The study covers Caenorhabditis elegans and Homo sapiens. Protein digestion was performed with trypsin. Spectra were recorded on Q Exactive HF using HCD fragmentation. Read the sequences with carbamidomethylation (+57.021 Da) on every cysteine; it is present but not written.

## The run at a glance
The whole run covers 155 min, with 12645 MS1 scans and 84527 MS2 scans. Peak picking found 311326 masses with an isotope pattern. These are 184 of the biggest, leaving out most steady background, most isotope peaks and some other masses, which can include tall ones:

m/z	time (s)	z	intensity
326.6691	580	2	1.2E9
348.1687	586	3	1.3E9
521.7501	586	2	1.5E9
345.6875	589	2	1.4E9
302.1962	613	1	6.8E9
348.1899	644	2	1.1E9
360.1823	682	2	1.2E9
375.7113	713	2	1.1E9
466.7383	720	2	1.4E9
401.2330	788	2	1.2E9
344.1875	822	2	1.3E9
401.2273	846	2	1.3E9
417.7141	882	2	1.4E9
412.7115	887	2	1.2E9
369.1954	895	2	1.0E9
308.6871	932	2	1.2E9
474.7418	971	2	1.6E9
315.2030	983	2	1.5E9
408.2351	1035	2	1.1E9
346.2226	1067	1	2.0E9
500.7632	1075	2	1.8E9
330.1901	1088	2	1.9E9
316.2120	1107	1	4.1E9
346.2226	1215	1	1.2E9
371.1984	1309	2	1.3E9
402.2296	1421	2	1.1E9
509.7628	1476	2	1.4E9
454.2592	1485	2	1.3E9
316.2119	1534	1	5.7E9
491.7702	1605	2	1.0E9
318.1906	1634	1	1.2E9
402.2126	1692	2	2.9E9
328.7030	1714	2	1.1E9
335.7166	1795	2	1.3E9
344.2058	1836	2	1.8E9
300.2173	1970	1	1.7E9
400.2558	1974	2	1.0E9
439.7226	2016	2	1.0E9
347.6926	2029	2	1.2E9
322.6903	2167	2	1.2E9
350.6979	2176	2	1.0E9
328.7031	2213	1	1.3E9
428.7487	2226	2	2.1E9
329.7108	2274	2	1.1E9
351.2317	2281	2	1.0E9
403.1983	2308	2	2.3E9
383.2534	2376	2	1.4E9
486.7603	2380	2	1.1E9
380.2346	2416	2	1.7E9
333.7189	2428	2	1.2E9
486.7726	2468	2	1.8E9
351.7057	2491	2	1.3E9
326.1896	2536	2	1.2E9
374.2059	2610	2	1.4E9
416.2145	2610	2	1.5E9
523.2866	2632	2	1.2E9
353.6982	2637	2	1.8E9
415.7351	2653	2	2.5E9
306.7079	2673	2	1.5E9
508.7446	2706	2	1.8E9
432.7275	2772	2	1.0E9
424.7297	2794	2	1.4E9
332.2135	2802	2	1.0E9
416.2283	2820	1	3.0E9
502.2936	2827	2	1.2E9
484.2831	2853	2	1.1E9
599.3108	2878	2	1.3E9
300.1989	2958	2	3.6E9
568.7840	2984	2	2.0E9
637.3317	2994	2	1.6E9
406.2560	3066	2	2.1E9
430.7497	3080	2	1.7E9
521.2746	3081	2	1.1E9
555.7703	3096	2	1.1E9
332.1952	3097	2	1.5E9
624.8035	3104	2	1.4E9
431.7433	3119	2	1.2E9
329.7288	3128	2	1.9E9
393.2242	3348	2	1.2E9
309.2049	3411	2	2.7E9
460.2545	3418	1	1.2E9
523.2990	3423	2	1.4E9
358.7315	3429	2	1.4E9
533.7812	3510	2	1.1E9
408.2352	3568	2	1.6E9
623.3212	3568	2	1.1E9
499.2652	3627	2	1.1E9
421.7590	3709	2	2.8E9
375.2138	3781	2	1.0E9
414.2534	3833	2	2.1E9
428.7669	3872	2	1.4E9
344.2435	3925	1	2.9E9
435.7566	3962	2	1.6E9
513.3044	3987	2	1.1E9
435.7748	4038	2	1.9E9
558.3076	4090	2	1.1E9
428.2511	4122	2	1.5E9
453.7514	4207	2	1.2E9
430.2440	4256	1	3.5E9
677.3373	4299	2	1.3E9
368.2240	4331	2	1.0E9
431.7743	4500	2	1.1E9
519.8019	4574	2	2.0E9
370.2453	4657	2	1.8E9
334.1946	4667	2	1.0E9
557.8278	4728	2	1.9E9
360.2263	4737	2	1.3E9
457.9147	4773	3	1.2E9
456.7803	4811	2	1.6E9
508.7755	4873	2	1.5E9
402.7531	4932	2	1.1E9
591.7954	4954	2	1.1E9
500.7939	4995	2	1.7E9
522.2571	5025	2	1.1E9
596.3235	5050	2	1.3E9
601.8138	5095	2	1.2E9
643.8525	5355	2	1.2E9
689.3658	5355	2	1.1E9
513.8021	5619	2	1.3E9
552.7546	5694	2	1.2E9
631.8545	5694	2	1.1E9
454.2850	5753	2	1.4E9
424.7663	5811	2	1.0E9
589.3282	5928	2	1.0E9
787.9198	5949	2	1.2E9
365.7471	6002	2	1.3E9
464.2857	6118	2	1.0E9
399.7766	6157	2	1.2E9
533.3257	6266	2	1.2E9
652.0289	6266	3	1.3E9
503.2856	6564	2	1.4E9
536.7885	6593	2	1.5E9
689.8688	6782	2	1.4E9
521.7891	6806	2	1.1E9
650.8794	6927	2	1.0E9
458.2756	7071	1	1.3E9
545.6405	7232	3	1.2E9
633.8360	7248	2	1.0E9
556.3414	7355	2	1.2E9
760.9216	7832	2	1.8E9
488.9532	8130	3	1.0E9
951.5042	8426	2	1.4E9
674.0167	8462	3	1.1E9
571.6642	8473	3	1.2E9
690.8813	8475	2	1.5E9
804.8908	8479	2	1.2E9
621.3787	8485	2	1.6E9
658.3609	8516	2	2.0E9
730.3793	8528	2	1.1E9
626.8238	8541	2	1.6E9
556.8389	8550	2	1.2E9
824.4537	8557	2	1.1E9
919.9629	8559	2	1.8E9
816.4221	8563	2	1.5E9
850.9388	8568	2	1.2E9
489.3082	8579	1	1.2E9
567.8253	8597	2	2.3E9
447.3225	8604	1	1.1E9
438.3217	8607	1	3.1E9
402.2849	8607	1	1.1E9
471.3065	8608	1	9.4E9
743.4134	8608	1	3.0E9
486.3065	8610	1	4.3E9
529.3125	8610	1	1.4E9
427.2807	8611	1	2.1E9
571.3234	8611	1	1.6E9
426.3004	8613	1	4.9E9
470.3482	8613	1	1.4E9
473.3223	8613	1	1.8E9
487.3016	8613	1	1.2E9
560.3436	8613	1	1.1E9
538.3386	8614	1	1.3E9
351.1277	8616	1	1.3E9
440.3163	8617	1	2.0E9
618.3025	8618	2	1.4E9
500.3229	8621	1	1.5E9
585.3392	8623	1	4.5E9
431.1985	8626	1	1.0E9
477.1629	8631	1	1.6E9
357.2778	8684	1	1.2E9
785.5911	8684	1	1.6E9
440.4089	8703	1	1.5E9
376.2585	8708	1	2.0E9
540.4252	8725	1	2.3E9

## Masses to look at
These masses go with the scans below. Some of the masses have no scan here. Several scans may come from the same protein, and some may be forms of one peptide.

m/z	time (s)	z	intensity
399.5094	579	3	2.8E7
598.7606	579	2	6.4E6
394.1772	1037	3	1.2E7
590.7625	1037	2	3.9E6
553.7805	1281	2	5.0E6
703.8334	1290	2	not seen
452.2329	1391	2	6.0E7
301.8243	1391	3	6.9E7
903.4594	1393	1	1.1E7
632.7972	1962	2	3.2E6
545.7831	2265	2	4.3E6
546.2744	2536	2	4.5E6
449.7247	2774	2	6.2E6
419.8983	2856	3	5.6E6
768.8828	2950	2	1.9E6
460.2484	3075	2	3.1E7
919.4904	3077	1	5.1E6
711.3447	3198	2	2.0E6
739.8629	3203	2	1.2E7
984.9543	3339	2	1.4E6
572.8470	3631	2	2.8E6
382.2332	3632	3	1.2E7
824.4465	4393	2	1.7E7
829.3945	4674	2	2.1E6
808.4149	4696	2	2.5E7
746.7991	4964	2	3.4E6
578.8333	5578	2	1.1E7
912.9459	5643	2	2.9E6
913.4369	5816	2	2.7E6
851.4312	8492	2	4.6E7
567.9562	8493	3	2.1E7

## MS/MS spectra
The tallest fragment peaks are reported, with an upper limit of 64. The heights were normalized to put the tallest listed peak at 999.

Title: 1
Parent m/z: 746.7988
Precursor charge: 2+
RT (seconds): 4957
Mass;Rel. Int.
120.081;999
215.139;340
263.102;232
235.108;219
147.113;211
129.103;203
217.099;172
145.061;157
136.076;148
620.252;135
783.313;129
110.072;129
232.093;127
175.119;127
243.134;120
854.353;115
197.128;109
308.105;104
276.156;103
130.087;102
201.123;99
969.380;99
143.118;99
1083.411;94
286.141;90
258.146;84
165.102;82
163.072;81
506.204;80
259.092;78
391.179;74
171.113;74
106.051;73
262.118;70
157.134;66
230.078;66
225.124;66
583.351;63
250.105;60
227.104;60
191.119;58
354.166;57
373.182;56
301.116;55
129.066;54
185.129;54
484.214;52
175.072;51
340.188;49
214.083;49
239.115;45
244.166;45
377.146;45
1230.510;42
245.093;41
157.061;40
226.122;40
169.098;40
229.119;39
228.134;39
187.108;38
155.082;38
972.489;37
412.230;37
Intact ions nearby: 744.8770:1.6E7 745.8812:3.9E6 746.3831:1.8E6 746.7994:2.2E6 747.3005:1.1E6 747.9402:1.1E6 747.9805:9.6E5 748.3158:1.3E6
Rank 1: FDFNDAYNDDEK
Estimated confidence: 0.99
Source protein: Cuticle collagen bli-1 (bli-1, Q09457)
Ion assignments: 120.081 immonium F, 263.102 b2, 235.108 a2, 147.113 y1, 129.103 y1-H2O, 136.076 immonium Y, 620.252 y5, 783.313 y6, 854.353 y7, 276.156 y2, 130.087 y1-NH3, 969.380 y8, 1083.411 y9, 258.146 y2-H2O, 506.204 y4, 391.179 y3, 262.118 FN internal, 230.078 ND internal, 301.116 NDA internal, 377.146 DFN internal, 245.093 b2-H2O

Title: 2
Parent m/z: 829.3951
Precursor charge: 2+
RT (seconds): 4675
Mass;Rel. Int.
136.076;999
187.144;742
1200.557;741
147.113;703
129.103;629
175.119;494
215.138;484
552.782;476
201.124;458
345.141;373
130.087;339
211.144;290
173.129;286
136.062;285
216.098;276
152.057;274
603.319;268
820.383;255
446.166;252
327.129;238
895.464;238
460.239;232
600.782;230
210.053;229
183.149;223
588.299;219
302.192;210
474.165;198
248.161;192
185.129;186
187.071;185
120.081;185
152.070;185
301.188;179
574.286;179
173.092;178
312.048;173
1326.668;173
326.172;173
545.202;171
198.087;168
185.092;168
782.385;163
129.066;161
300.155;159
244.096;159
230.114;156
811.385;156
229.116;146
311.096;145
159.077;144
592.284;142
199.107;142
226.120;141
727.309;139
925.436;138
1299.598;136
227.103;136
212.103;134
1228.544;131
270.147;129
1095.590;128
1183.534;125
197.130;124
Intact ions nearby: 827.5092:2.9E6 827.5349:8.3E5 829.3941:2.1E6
Rank 1: QSEIPLNGHAFECR
Estimated confidence: 0.90
Source protein: Methylcrotonoyl-CoA carboxylase subunit alpha, mitochondrial (mccc-1, O45430)
Ion assignments: 1200.557 y10, 175.119 y1, 345.141 b3, 216.098 b2, 820.383 prec-H2O++, 327.129 b3-H2O, 600.782 y10++, 120.081 immonium F, 198.087 b2-H2O, 1183.534 y10-NH3

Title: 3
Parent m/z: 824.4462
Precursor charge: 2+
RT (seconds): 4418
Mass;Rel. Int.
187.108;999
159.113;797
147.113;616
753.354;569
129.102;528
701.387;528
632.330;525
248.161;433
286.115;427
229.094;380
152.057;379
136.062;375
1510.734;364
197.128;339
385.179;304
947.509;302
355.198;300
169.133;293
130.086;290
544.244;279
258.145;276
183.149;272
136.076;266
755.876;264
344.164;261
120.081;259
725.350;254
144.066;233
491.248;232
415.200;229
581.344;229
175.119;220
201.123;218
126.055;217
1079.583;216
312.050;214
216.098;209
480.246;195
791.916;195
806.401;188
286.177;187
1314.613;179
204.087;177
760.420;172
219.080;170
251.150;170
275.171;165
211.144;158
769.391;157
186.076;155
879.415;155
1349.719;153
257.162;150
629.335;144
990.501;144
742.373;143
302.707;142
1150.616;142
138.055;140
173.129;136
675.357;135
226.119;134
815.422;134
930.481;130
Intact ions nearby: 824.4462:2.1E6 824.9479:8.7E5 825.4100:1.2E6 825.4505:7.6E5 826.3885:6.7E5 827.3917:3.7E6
Rank 1: NNGVLAHQLPISEQK
Estimated confidence: 0.99
Source protein: ER membrane protein complex subunit 1 (emc-1, H2L0C0)
Ion assignments: 147.113 y1, 129.102 y1-H2O, 701.387 y6, 286.115 b3, 229.094 b2, 385.179 b4, 947.509 b9, 130.086 y1-NH3, 258.145 y2-NH3, 491.248 y4, 1079.583 y9, 275.171 y2, 257.162 y2-H2O, 742.373 b14-H2O++, 1150.616 y10, 930.481 b9-NH3

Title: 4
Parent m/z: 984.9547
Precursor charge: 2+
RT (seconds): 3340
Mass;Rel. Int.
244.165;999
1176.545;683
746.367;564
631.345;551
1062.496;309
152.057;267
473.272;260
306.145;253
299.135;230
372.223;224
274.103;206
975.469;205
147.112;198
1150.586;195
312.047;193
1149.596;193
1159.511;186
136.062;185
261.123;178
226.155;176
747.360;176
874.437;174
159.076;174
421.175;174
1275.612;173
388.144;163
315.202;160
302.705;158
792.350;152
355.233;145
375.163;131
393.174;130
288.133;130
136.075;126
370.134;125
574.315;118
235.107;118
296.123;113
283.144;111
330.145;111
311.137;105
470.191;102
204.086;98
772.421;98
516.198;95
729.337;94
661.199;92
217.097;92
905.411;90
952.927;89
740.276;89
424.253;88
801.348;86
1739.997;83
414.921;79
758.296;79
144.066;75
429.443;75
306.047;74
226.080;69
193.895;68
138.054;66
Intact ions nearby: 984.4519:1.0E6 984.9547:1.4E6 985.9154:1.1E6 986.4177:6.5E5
Rank 1: SAFSADNVNSTQN[Deamidated]GTTGAPK at M+1
Estimated confidence: 0.90
Source protein: Transmembrane and coiled-coil domains protein 2 (C15H9.4, Q18025)
Ion assignments: 244.165 y2, 1176.545 y12, 746.367 y8, 631.345 y7, 1062.496 y11, 473.272 y5, 306.145 b3, 372.223 y4, 274.103 SAD internal, 975.469 y10, 147.112 y1, 1159.511 y12-NH3, 226.155 y2-H2O, 159.076 b2, 1275.612 y13, 388.144 SADN internal, 315.202 y3, 792.350 b8, 375.163 b4-H2O, 393.174 b4, 288.133 b3-H2O, 574.315 y6, 235.107 FS internal, 729.337 y8-NH3, 217.097 FS-H2O internal, 905.411 y18++

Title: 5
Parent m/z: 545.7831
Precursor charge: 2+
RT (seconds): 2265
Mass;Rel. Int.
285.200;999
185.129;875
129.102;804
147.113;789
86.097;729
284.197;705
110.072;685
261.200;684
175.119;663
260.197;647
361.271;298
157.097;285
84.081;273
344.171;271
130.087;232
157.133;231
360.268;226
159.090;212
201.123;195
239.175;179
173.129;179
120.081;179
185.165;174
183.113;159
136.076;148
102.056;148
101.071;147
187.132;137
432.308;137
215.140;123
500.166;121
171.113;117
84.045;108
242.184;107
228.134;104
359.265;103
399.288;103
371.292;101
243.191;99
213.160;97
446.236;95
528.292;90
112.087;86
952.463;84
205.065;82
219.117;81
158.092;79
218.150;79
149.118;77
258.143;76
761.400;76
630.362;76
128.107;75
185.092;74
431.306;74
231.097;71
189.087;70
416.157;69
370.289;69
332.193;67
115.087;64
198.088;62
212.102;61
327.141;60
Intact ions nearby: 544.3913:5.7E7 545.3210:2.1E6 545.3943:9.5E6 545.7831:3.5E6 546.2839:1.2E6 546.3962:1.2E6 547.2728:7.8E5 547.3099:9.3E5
Rank 1: VTEMAINGQK
Estimated confidence: 0.99
Source protein: Serine palmitoyltransferase 1 (sptl-1, P91079)
Ion assignments: 129.102 y1-H2O, 147.113 y1, 86.097 immonium L/I, 84.081 immonium K-NH3, 130.087 y1-NH3, 201.123 b2, 173.129 a2, 183.113 b2-H2O, 102.056 immonium E, 101.071 immonium Q, 84.045 immonium E-H2O, 446.236 y4, 258.143 y2-NH3, 761.400 y7, 630.362 y6, 332.193 y3

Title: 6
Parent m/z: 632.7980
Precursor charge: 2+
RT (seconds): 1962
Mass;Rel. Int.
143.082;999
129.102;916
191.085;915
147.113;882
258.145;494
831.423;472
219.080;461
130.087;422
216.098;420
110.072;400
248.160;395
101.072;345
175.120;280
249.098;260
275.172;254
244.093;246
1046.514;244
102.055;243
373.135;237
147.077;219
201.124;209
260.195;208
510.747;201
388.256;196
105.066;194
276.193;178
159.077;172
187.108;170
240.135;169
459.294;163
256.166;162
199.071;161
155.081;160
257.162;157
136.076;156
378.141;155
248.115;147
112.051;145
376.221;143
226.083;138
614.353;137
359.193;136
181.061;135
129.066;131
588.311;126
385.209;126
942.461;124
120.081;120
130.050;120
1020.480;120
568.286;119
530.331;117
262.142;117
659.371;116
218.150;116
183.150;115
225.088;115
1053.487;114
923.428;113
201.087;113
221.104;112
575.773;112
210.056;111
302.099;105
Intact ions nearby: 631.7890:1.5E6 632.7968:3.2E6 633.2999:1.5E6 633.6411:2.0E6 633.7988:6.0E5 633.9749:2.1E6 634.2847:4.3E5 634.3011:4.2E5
Rank 1: SMSQGDEAALQK
Estimated confidence: 0.99
Source protein: Mitochondrial import inner membrane translocase subunit Tim10 (tin-10, Q9Y0V6)
Ion assignments: 129.102 y1-H2O, 191.085 a2, 147.113 y1, 258.145 y2-NH3, 831.423 y8, 219.080 b2, 130.087 y1-NH3, 101.072 immonium Q, 275.172 y2, 1046.514 y10, 102.055 immonium E, 373.135 GDEA internal, 388.256 y3, 459.294 y4, 256.166 AAL internal, 257.162 y2-H2O, 385.209 EAAL internal, 942.461 y9-NH3, 530.331 y5, 659.371 y6, 302.099 GDE internal

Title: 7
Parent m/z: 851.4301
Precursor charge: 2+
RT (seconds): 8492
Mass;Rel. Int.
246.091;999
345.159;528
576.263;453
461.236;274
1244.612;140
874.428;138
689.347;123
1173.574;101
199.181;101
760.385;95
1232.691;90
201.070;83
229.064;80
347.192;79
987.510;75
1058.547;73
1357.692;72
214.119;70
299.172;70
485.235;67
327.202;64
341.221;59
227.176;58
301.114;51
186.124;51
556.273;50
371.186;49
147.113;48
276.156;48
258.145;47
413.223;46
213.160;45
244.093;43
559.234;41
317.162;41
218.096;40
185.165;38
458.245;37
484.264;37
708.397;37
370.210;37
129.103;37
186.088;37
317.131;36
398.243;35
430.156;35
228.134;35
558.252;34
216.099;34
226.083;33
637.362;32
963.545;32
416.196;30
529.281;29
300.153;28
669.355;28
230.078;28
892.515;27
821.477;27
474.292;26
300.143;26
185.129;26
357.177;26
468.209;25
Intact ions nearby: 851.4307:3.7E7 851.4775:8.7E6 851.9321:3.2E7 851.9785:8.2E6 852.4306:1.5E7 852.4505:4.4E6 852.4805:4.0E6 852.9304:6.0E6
Rank 1: MNVLADALNAIN[Deamidated]NAEK
Estimated confidence: 0.95
Source protein: Ribosomal Protein, Small subunit (rps-15a, O17218)
Ion assignments: 246.091 b2, 345.159 b3, 576.263 y5, 461.236 y4, 1244.612 y12, 874.428 y8, 689.347 y6, 1173.574 y11, 760.385 y7, 229.064 b2-NH3, 347.192 y3, 987.510 y9, 1058.547 y10, 1357.692 y13, 214.119 NV internal, 299.172 ALN internal, 327.202 NVL internal, 301.114 N[Deamidated]NA internal, 186.124 NV-CO internal, 147.113 y1, 276.156 y2, 258.145 y2-H2O, 213.160 VL internal, 559.234 y5-NH3, 317.162 a3, 218.096 a2, 185.165 VL-CO internal, 458.245 b4, 370.210 ALNA internal, 129.103 y1-H2O, 186.088 NA internal, 398.243 NVLA internal, 430.156 N[Deamidated]NAE internal, 228.134 LN internal, 558.252 y5-H2O, 529.281 b5, 300.153 LAD internal, 230.078 N[Deamidated]N internal, 185.129 LA internal

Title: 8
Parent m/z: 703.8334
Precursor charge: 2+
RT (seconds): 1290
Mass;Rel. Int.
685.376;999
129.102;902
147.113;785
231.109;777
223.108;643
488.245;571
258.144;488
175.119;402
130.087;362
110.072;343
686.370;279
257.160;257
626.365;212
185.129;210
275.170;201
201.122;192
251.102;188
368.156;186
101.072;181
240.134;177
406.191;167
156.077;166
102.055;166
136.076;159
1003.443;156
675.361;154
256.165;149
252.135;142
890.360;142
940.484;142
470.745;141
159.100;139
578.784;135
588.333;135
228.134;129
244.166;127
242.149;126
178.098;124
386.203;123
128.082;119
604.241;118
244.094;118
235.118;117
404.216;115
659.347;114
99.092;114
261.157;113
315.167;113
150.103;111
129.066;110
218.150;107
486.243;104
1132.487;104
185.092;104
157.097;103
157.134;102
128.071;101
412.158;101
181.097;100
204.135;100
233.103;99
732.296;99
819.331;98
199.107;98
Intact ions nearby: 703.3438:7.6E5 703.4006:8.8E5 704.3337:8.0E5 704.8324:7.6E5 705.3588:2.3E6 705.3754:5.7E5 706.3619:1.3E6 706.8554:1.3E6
Rank 1: SYSEHQSALEQK
Estimated confidence: 0.99
Source protein: Acetylcholine receptor-like protein cup-4 (cup-4, P34271)
Ion assignments: 129.102 y1-H2O, 147.113 y1, 223.108 a2, 258.144 y2-NH3, 130.087 y1-NH3, 110.072 immonium H, 257.160 y2-H2O, 275.170 y2, 251.102 b2, 101.072 immonium Q, 102.055 immonium E, 136.076 immonium Y, 1003.443 b9, 675.361 y6, 890.360 b8, 940.484 y8, 470.745 y8++, 578.784 y10++, 588.333 y5, 386.203 y3-H2O, 604.241 b5, 404.216 y3, 1132.487 b10, 732.296 b6, 819.331 b7

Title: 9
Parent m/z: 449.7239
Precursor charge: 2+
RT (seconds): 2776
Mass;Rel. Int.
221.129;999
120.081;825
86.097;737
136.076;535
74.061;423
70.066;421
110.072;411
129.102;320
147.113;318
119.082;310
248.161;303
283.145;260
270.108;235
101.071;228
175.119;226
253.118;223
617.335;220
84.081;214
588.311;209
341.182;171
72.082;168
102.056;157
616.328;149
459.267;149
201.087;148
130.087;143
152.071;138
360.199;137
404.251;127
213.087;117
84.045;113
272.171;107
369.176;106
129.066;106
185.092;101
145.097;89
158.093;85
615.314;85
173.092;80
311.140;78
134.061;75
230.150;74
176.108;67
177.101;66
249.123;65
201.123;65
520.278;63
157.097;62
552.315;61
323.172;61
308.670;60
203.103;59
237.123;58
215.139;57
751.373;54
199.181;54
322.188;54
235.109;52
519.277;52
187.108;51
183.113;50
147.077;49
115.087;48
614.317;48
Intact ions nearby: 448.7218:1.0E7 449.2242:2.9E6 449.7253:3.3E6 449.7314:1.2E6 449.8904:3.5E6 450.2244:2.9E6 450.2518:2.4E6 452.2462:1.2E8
Rank 1: FYEVGAGR
Estimated confidence: 0.99
Source protein: [acyl-carrier-protein] S-malonyltransferase (mcat-1, Q8ITY6)
Ion assignments: 120.081 immonium F, 136.076 immonium Y, 283.145 a2, 175.119 y1, 588.311 y6, 72.082 immonium V, 102.056 immonium E, 459.267 y5, 360.199 y4, 84.045 immonium E-H2O, 158.093 y1-NH3, 311.140 b2, 751.373 y7

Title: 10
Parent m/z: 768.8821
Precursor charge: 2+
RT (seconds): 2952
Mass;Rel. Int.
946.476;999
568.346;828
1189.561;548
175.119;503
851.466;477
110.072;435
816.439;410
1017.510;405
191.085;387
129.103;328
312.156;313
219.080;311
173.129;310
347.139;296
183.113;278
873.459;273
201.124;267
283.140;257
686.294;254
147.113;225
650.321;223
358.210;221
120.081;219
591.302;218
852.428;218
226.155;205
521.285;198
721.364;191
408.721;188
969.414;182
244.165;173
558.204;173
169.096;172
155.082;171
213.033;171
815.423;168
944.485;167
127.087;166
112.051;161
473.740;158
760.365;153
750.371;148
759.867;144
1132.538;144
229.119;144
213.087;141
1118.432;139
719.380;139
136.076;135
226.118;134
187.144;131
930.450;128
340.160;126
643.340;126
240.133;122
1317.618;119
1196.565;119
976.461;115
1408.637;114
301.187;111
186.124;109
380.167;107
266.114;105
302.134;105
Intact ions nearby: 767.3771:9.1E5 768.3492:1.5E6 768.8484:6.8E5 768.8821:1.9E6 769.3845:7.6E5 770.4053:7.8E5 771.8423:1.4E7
Rank 1: KPDTEDPADPLGGPK
Estimated confidence: 0.99
Source protein: Titin-like (CELE_F35A5.1, Q20007)
Ion assignments: 568.346 y6, 851.466 y9, 129.103 y1-H2O, 686.294 b6, 147.113 y1, 358.210 y4, 226.155 b2, 969.414 b9, 244.165 y2, 558.204 PDTED internal, 760.365 prec-NH3++, 759.867 prec-H2O++, 1196.565 y12, 301.187 y3

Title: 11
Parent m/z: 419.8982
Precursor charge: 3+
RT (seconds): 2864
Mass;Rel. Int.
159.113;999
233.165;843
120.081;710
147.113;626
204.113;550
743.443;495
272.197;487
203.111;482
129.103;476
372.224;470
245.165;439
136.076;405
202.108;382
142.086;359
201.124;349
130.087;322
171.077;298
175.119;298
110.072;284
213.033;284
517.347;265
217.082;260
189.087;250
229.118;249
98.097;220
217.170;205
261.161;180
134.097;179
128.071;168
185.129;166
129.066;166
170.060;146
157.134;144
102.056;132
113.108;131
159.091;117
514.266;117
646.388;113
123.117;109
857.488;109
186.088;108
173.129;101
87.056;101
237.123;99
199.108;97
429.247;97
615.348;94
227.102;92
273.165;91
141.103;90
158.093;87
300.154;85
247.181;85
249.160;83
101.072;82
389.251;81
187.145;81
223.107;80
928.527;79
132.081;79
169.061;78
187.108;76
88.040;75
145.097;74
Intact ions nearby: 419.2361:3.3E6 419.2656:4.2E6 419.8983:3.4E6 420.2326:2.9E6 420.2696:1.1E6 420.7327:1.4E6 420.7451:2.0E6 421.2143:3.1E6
Rank 1: TDLANPETLRK
Estimated confidence: 0.99
Source protein: UDP-glucuronosyltransferase (ugt-23, Q93242)
Ion assignments: 147.113 y1, 743.443 y6, 129.103 y1-H2O, 372.224 y6++, 130.087 y1-NH3, 517.347 y4, 217.082 b2, 189.087 a2, 102.056 immonium E, 646.388 y5, 857.488 y7, 87.056 immonium N, 429.247 y7++, 300.154 DLA internal, 928.527 y8, 88.040 immonium D

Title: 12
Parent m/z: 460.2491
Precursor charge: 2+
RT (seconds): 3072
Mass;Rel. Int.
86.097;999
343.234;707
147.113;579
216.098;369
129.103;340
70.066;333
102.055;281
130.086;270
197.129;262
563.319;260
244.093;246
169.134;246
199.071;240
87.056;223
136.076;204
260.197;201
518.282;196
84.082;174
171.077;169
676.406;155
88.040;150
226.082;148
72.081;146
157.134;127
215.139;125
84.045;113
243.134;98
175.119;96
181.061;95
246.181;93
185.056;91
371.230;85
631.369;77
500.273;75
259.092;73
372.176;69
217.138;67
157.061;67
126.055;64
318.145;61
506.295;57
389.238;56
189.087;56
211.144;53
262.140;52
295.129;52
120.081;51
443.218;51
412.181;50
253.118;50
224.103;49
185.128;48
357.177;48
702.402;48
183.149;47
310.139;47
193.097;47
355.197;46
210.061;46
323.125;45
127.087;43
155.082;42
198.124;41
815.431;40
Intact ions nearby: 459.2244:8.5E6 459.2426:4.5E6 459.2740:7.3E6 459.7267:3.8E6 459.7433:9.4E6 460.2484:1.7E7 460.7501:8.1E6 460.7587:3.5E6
Rank 1: NELGYPVK
Estimated confidence: 0.99
Source protein: ER membrane protein complex subunit 1 (emc-1, H2L0C0)
Ion assignments: 86.097 immonium L/I, 343.234 y3, 147.113 y1, 216.098 a2, 129.103 y1-H2O, 70.066 immonium P, 102.055 immonium E, 130.086 y1-NH3, 197.129 PV internal, 563.319 y5, 244.093 b2, 169.134 PV-CO internal, 87.056 a1, 136.076 immonium Y, 84.082 immonium K-NH3, 676.406 y6, 226.082 b2-H2O, 72.081 immonium V, 215.139 EL-CO internal, 84.045 immonium E-H2O, 243.134 EL internal, 246.181 y2, 318.145 GYP internal, 506.295 y4, 357.177 b3

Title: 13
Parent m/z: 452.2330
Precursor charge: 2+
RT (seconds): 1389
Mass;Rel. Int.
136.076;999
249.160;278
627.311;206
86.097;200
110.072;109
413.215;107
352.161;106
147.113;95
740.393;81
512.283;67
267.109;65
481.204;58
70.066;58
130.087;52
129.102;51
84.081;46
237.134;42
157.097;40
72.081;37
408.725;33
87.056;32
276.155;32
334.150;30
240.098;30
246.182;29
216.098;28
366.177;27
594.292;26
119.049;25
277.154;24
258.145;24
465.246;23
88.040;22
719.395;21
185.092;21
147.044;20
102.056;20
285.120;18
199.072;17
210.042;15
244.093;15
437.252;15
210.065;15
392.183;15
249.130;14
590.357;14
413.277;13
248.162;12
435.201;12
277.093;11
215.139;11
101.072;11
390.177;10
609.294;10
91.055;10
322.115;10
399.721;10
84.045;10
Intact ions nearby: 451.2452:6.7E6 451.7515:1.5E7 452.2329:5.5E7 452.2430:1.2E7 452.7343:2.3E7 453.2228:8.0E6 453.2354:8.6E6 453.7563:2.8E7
Rank 1: YLDVHEK
Estimated confidence: 0.99
Source protein: Mitochondrial import inner membrane translocase subunit Tim10 (tin-10, Q9Y0V6)
Ion assignments: 136.076 immonium Y, 249.160 a2, 627.311 y5, 86.097 immonium L/I, 110.072 immonium H, 413.215 y3, 352.161 DVH internal, 147.113 y1, 740.393 y6, 512.283 y4, 267.109 HE internal, 481.204 DVHE internal, 130.087 y1-NH3, 129.102 y1-H2O, 84.081 immonium K-NH3, 237.134 VH internal, 72.081 immonium V, 276.155 y2, 366.177 VHE internal, 277.154 b2, 258.145 y2-H2O, 465.246 LDVH internal, 88.040 immonium D, 102.056 immonium E, 392.183 b3, 609.294 y5-H2O, 84.045 immonium E-H2O

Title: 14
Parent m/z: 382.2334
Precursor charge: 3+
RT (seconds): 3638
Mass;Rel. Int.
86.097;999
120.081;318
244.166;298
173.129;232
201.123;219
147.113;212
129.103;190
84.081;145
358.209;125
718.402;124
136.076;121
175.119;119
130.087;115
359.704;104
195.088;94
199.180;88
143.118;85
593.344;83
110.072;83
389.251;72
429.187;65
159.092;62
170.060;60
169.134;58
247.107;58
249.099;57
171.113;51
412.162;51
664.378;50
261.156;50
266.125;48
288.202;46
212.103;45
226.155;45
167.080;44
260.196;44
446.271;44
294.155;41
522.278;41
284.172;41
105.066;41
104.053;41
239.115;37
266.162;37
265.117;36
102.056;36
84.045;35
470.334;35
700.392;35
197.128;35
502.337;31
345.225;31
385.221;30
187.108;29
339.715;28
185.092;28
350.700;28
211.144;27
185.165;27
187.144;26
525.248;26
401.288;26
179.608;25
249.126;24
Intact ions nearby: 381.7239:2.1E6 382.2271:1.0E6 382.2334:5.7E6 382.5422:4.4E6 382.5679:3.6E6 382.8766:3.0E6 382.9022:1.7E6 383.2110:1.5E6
Rank 1: LSLLPVHTHK
Estimated confidence: 0.99
Source protein: ER membrane protein complex subunit 1 (emc-1, H2L0C0)
Ion assignments: 86.097 immonium L/I, 173.129 a2, 201.123 b2, 147.113 y1, 129.103 y1-H2O, 84.081 immonium K-NH3, 718.402 y6, 130.087 y1-NH3, 359.704 y6++, 110.072 immonium H, 169.134 PV-CO internal, 522.278 y4, 284.172 y2, 239.115 HT internal, 266.162 y2-H2O, 700.392 y6-H2O, 197.128 PV internal, 385.221 y3, 350.700 y6-H2O++, 211.144 LP internal

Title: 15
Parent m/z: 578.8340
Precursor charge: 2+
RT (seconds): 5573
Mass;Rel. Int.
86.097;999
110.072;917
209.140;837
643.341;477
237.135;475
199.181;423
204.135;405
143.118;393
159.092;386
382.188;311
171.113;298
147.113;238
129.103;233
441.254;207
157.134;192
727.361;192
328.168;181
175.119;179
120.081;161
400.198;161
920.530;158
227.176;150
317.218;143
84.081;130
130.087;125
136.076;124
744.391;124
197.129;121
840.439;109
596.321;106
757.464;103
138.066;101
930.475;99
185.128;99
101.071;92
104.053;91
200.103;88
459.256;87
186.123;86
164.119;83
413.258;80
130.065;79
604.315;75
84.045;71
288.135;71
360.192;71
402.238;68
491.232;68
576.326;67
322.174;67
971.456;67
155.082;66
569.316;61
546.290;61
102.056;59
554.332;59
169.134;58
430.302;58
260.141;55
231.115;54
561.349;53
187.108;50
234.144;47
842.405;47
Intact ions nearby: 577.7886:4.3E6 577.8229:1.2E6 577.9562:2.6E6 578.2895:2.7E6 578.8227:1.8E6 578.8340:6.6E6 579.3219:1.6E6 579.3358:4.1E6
Rank 1: HVYPVMLIGK
Estimated confidence: 0.99
Source protein: ER membrane protein complex subunit 1 (emc-1, H2L0C0)
Ion assignments: 86.097 immonium L/I, 110.072 immonium H, 209.140 a2, 237.135 b2, 199.181 LI-CO internal, 204.135 y2, 143.118 IG-CO internal, 382.188 b3-H2O, 171.113 IG internal, 147.113 y1, 129.103 y1-H2O, 441.254 PVML internal, 727.361 b6, 328.168 PVM internal, 400.198 b3, 920.530 y8, 227.176 LI internal, 317.218 y3, 84.081 immonium K-NH3, 130.087 y1-NH3, 136.076 immonium Y, 197.129 PV internal, 840.439 b7, 596.321 b5, 757.464 y7, 104.053 immonium M, 186.123 y2-H2O, 360.192 VYP internal, 491.232 YPVM internal, 169.134 PV-CO internal, 430.302 y4, 231.115 VM internal, 187.108 y2-NH3

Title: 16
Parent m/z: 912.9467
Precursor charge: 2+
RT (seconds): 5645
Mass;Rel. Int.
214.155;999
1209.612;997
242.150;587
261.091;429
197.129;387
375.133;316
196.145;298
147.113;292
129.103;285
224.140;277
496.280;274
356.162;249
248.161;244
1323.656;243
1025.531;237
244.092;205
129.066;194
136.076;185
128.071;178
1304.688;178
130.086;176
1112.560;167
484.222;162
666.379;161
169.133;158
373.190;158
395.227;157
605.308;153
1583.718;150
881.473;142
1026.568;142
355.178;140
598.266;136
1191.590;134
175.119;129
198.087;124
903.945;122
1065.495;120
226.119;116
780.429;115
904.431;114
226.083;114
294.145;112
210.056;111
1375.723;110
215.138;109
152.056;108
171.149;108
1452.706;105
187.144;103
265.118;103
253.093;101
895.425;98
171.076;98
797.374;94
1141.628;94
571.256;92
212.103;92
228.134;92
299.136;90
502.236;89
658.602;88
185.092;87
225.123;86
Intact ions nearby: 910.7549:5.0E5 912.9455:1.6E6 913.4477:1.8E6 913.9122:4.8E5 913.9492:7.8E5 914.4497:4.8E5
Rank 1: QIMENPSGSTNGLTFTK
Estimated confidence: 0.99
Source protein: ER membrane protein complex subunit 1 (emc-1, H2L0C0)
Ion assignments: 214.155 a2, 1209.612 y12, 242.150 b2, 261.091 ME internal, 197.129 LT-H2O internal, 375.133 MEN internal, 147.113 y1, 129.103 y1-H2O, 224.140 b2-H2O, 496.280 y4, 356.162 b3-NH3, 248.161 y2, 1323.656 y13, 1025.531 y10, 244.092 EN internal, 130.086 y1-NH3, 1112.560 y11, 484.222 b4-H2O, 666.379 y6, 373.190 b3, 395.227 y3, 605.308 y12++, 1583.718 y15, 881.473 y8, 355.178 b3-H2O, 598.266 b5-H2O, 1191.590 y12-H2O, 903.945 prec-H2O++, 780.429 y7, 904.431 prec-NH3++, 226.083 EN-H2O internal, 215.138 LT internal, 1452.706 y14, 187.144 LT-CO internal, 212.103 NP internal, 299.136 NPS internal, 502.236 b4, 185.092 PS internal, 225.123 b2-NH3

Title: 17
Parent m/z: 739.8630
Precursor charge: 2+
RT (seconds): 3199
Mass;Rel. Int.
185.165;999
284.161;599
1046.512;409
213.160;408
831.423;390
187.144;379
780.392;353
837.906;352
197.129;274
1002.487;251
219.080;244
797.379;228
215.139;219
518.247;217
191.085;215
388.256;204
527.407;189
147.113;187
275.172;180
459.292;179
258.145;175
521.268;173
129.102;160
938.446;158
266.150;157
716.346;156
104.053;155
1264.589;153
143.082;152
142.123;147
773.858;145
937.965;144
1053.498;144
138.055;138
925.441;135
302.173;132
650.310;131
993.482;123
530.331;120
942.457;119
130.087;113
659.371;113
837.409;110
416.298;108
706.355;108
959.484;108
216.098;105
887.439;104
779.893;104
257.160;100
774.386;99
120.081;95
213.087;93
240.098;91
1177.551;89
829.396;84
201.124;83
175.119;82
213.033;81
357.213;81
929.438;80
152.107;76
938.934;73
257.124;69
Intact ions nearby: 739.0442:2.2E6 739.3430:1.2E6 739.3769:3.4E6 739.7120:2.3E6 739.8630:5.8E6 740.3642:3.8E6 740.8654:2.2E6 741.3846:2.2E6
Compared with scan 6, this peptide measures about 214.13 Da heavier. Shared peaks include scan 6's y1, y2, y3, y4, y5, y6, y8 and y10.
Rank 1: LTSMSQGDEAALQK
Estimated confidence: 0.99
Source protein: Mitochondrial import inner membrane translocase subunit Tim10 (tin-10, Q9Y0V6)
Ion assignments: 284.161 b3-H2O, 1046.512 y10, 831.423 y8, 187.144 a2, 197.129 b2-H2O, 215.139 b2, 388.256 y3, 147.113 y1, 275.172 y2, 459.292 y4, 258.145 y2-NH3, 129.102 y1-H2O, 104.053 immonium M, 1264.589 y12, 302.173 b3, 530.331 y5, 942.457 y9-NH3, 130.087 y1-NH3, 659.371 y6, 959.484 y9, 257.160 y2-H2O, 1177.551 y11

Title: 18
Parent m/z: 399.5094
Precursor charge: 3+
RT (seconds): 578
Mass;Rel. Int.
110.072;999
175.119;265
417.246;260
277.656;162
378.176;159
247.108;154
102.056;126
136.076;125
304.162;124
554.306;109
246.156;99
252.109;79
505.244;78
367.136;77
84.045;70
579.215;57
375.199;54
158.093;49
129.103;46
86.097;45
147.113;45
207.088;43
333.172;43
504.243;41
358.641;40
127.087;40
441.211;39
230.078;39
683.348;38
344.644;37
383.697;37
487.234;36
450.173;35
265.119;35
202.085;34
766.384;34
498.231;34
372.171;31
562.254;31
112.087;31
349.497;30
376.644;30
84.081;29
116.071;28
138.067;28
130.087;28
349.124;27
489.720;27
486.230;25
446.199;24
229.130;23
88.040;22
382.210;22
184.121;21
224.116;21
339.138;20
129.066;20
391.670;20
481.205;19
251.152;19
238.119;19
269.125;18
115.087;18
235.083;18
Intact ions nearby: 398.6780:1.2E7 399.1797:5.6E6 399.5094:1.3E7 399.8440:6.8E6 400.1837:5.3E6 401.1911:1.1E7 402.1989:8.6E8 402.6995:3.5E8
Rank 1: HNDM[Oxidation]EHLER
Estimated confidence: 0.99
Source protein: Serine palmitoyltransferase 1 (sptl-1, P91079)
Ion assignments: 110.072 immonium H, 175.119 y1, 417.246 y3, 277.656 y4++, 378.176 prec-CH4SO+++, 102.056 immonium E, 304.162 y2, 554.306 y4, 252.109 b2, 367.136 b3, 84.045 immonium E-H2O, 579.215 b5-CH4SO, 158.093 y1-NH3, 86.097 immonium L/I, 333.172 y5-H2O++, 230.078 ND internal, 683.348 y5, 450.173 b4-CH4SO, 766.384 y6-CH4SO, 112.087 immonium R-NH3, 349.124 b3-H2O, 88.040 immonium D, 224.116 a2, 339.138 a3, 251.152 HL internal, 235.083 b2-NH3

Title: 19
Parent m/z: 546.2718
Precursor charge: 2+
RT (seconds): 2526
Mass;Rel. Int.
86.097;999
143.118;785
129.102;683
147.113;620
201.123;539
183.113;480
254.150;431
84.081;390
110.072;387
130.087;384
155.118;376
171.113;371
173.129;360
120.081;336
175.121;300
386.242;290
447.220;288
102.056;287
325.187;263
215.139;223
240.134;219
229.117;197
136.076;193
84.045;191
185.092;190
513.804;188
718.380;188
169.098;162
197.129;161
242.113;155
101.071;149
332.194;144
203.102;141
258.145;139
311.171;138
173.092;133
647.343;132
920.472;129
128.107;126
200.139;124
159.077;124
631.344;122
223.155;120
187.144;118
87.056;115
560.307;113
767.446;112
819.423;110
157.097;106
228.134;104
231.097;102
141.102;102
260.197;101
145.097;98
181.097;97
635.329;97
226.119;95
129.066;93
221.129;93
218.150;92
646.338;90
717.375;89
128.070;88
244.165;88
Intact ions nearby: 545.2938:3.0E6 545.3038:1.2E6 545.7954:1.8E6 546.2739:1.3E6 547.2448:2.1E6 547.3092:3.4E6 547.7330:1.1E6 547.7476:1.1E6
Relative to scan 5, this peptide measures about 0.98 Da heavier. Shared peaks include that scan's b2, y1 and y3. Shifted by that mass: that scan's y4 to 447.220, y6 to 631.344.
Rank 1: VTEMAIN[Deamidated]GQK
Estimated confidence: 0.90
Source protein: Serine palmitoyltransferase 1 (sptl-1, P91079)
Ion assignments: 86.097 immonium L/I, 129.102 y1-H2O, 147.113 y1, 201.123 b2, 183.113 b2-H2O, 84.081 immonium K-NH3, 130.087 y1-NH3, 173.129 a2, 447.220 y4, 102.056 immonium E, 84.045 immonium E-H2O, 101.071 immonium Q, 332.194 y3, 258.145 y2-NH3, 631.344 y6, 560.307 y5

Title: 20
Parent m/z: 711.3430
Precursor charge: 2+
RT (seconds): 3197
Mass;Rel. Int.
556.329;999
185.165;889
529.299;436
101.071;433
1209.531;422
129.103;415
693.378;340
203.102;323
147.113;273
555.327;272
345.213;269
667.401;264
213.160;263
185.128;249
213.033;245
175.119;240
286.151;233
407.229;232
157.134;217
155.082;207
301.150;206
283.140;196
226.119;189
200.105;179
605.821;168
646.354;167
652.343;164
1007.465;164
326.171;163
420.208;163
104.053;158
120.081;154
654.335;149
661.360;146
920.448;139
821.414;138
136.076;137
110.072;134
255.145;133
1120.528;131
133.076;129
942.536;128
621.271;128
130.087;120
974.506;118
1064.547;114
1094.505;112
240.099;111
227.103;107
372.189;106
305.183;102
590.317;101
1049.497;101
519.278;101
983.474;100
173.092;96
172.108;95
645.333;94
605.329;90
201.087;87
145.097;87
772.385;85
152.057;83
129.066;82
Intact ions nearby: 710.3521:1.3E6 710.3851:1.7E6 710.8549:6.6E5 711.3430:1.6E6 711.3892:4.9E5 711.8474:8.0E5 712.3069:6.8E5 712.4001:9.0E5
Rank 1: LVDSGEYEPSPTK
Estimated confidence: 0.99
Source protein: Transmembrane and coiled-coil domains protein 2 (C15H9.4, Q18025)
Ion assignments: 185.165 a2, 529.299 y5, 1209.531 y11, 129.103 y1-H2O, 147.113 y1, 345.213 y3, 213.160 b2, 1007.465 y9, 136.076 immonium Y, 130.087 y1-NH3, 1094.505 y10

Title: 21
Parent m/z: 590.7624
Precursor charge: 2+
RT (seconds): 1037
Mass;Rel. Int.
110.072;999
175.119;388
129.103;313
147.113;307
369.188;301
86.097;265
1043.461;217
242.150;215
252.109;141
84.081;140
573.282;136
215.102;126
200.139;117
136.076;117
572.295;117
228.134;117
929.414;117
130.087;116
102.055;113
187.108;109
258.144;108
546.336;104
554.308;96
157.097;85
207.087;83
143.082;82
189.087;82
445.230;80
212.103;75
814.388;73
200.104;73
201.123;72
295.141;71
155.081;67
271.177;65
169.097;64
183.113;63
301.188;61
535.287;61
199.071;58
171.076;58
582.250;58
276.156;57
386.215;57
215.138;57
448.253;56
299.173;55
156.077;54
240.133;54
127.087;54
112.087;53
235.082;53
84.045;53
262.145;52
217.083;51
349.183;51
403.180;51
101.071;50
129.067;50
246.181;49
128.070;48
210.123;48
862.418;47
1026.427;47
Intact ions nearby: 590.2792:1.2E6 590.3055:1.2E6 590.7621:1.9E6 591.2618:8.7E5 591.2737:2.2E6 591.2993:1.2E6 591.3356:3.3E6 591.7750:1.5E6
Against scan 18, this peptide measures about 16.00 Da lighter. Recurring here: scan 18's b2, y1 and y4.
Rank 1: HNDMEHLER
Estimated confidence: 0.99
Source protein: Serine palmitoyltransferase 1 (sptl-1, P91079)
Ion assignments: 110.072 immonium H, 175.119 y1, 86.097 immonium L/I, 1043.461 y8, 252.109 b2, 929.414 y7, 102.055 immonium E, 554.308 y4, 814.388 y6, 582.250 prec-NH3++, 112.087 immonium R-NH3, 235.082 b2-NH3, 84.045 immonium E-H2O, 1026.427 y8-NH3

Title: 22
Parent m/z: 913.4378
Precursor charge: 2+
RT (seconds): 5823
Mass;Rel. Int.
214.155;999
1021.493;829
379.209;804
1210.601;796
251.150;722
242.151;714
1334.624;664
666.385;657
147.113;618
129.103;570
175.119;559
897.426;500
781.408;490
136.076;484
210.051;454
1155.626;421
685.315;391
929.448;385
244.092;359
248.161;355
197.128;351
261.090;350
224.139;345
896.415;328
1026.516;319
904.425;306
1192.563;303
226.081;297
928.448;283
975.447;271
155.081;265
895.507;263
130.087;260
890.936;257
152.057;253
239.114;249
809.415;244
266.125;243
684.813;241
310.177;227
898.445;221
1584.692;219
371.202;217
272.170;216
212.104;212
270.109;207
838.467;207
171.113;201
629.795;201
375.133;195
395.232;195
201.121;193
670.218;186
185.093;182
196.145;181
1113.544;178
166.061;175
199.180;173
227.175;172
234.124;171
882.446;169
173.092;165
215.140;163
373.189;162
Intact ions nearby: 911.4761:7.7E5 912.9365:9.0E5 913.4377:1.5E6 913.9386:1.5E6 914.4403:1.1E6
Against scan 16, this peptide measures about 0.98 Da heavier. Recurring here: scan 16's b2, b3, y1, y2, y3 and y6. Shifted by that mass: that scan's y7 to 781.408, y8 to 882.446, y10 to 1026.516, y11 to 1113.544, y12 to 1210.601.
Rank 1: QIMENPSGSTN[Deamidated]GLTFTK
Estimated confidence: 0.99
Source protein: ER membrane protein complex subunit 1 (emc-1, H2L0C0)
Ion assignments: 214.155 a2, 1210.601 y12, 242.151 b2, 666.385 y6, 147.113 y1, 129.103 y1-H2O, 781.408 y7, 248.161 y2, 224.139 b2-H2O, 1026.516 y10, 904.425 prec-H2O++, 1192.563 y12-H2O, 130.087 y1-NH3, 1584.692 y15, 375.133 MEN internal, 395.232 y3, 1113.544 y11, 882.446 y8, 373.189 b3

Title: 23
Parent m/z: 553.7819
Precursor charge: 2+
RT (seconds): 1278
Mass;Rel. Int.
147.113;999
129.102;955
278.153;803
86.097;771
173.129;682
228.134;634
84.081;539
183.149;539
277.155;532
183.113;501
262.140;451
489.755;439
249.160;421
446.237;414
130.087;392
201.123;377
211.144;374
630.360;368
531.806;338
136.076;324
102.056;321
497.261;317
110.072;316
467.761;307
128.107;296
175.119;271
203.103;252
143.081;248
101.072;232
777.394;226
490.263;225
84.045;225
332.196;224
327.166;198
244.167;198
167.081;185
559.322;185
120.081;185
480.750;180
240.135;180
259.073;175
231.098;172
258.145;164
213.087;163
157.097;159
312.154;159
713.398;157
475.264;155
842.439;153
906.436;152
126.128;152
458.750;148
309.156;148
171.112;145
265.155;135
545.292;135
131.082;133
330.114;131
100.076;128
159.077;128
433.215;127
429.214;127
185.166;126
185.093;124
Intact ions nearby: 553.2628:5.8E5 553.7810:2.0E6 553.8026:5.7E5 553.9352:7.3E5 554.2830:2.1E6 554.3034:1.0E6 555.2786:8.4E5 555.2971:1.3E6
Relative to scan 5, this peptide measures about 16.00 Da heavier. Recurring here: scan 5's b2, y1, y3, y4 and y6. Shifted by that mass: scan 5's y7 to 777.394.
Rank 1: VTEM[Oxidation]AINGQK
Estimated confidence: 0.99
Source protein: Serine palmitoyltransferase 1 (sptl-1, P91079)
Ion assignments: 147.113 y1, 129.102 y1-H2O, 86.097 immonium L/I, 173.129 a2, 84.081 immonium K-NH3, 183.113 b2-H2O, 446.237 y4, 130.087 y1-NH3, 201.123 b2, 630.360 y6, 102.056 immonium E, 101.072 immonium Q, 777.394 y7, 84.045 immonium E-H2O, 332.196 y3, 559.322 y5, 258.145 y2-NH3, 312.154 b3-H2O, 713.398 y7-CH4SO, 842.439 y8-CH4SO, 906.436 y8, 429.214 y4-NH3

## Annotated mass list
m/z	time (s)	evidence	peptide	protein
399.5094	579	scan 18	HNDM[Oxidation]EHLER	sptl-1
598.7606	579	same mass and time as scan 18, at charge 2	HNDM[Oxidation]EHLER	sptl-1
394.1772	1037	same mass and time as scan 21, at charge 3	HNDMEHLER	sptl-1
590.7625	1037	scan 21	HNDMEHLER	sptl-1
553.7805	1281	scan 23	VTEM[Oxidation]AINGQK	sptl-1
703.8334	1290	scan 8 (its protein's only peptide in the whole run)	SYSEHQSALEQK	cup-4 (rests on one peptide)
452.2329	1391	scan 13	YLDVHEK	tin-10
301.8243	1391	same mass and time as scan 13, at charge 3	YLDVHEK	tin-10
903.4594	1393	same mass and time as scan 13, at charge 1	YLDVHEK	tin-10
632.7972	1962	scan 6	SMSQGDEAALQK	tin-10
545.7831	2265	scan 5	VTEMAINGQK	sptl-1
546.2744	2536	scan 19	VTEMAIN[Deamidated]GQK	sptl-1
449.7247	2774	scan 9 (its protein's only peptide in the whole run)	FYEVGAGR	mcat-1 (rests on one peptide)
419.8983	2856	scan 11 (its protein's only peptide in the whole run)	TDLANPETLRK	ugt-23 (rests on one peptide)
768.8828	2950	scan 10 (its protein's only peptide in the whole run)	KPDTEDPADPLGGPK	Titin-like (Q20007) (rests on one peptide)
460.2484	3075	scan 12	NELGYPVK	emc-1
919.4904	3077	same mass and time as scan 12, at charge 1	NELGYPVK	emc-1
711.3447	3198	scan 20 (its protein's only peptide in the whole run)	LVDSGEYEPSPTK	C15H9.4 (rests on one peptide)
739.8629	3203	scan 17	LTSMSQGDEAALQK	tin-10
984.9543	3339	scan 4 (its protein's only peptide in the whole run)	SAFSADNVNSTQN[Deamidated]GTTGAPK at M+1	C15H9.4 (rests on one peptide)
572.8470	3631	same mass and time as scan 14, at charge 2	LSLLPVHTHK	emc-1
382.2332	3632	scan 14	LSLLPVHTHK	emc-1
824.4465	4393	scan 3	NNGVLAHQLPISEQK	emc-1
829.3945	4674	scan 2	QSEIPLNGHAFECR	mccc-1
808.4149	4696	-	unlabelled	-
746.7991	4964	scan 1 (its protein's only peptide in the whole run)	FDFNDAYNDDEK	bli-1 (rests on one peptide)
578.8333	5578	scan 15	HVYPVMLIGK	emc-1
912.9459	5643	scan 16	QIMENPSGSTNGLTFTK	emc-1
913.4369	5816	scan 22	QIMENPSGSTN[Deamidated]GLTFTK	emc-1
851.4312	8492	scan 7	MNVLADALNAIN[Deamidated]NAEK	rps-15a
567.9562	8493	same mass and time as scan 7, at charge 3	MNVLADALNAIN[Deamidated]NAEK	rps-15a

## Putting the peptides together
- Scans 3, 12, 14, 15, 16 and 22: 5 peptides of ER membrane protein complex subunit 1 (emc-1, H2L0C0). These scans cover residues 74-90, 111-125, 573-580 and 582-601 of its 946 residues.
- Scans 4 and 20: 2 peptides of Transmembrane and coiled-coil domains protein 2 (C15H9.4, Q18025). These scans cover residues 106-118 and 149-168 of its 467 residues.
- Scans 5, 18, 19, 21 and 23: 2 peptides of Serine palmitoyltransferase 1 (sptl-1, P91079). These scans cover residues 199-207 and 354-363 of its 458 residues.
- Scans 6, 13 and 17: 3 peptides of Mitochondrial import inner membrane translocase subunit Tim10 (tin-10, Q9Y0V6). These scans cover residues 58-64 and 69-82 of its 86 residues.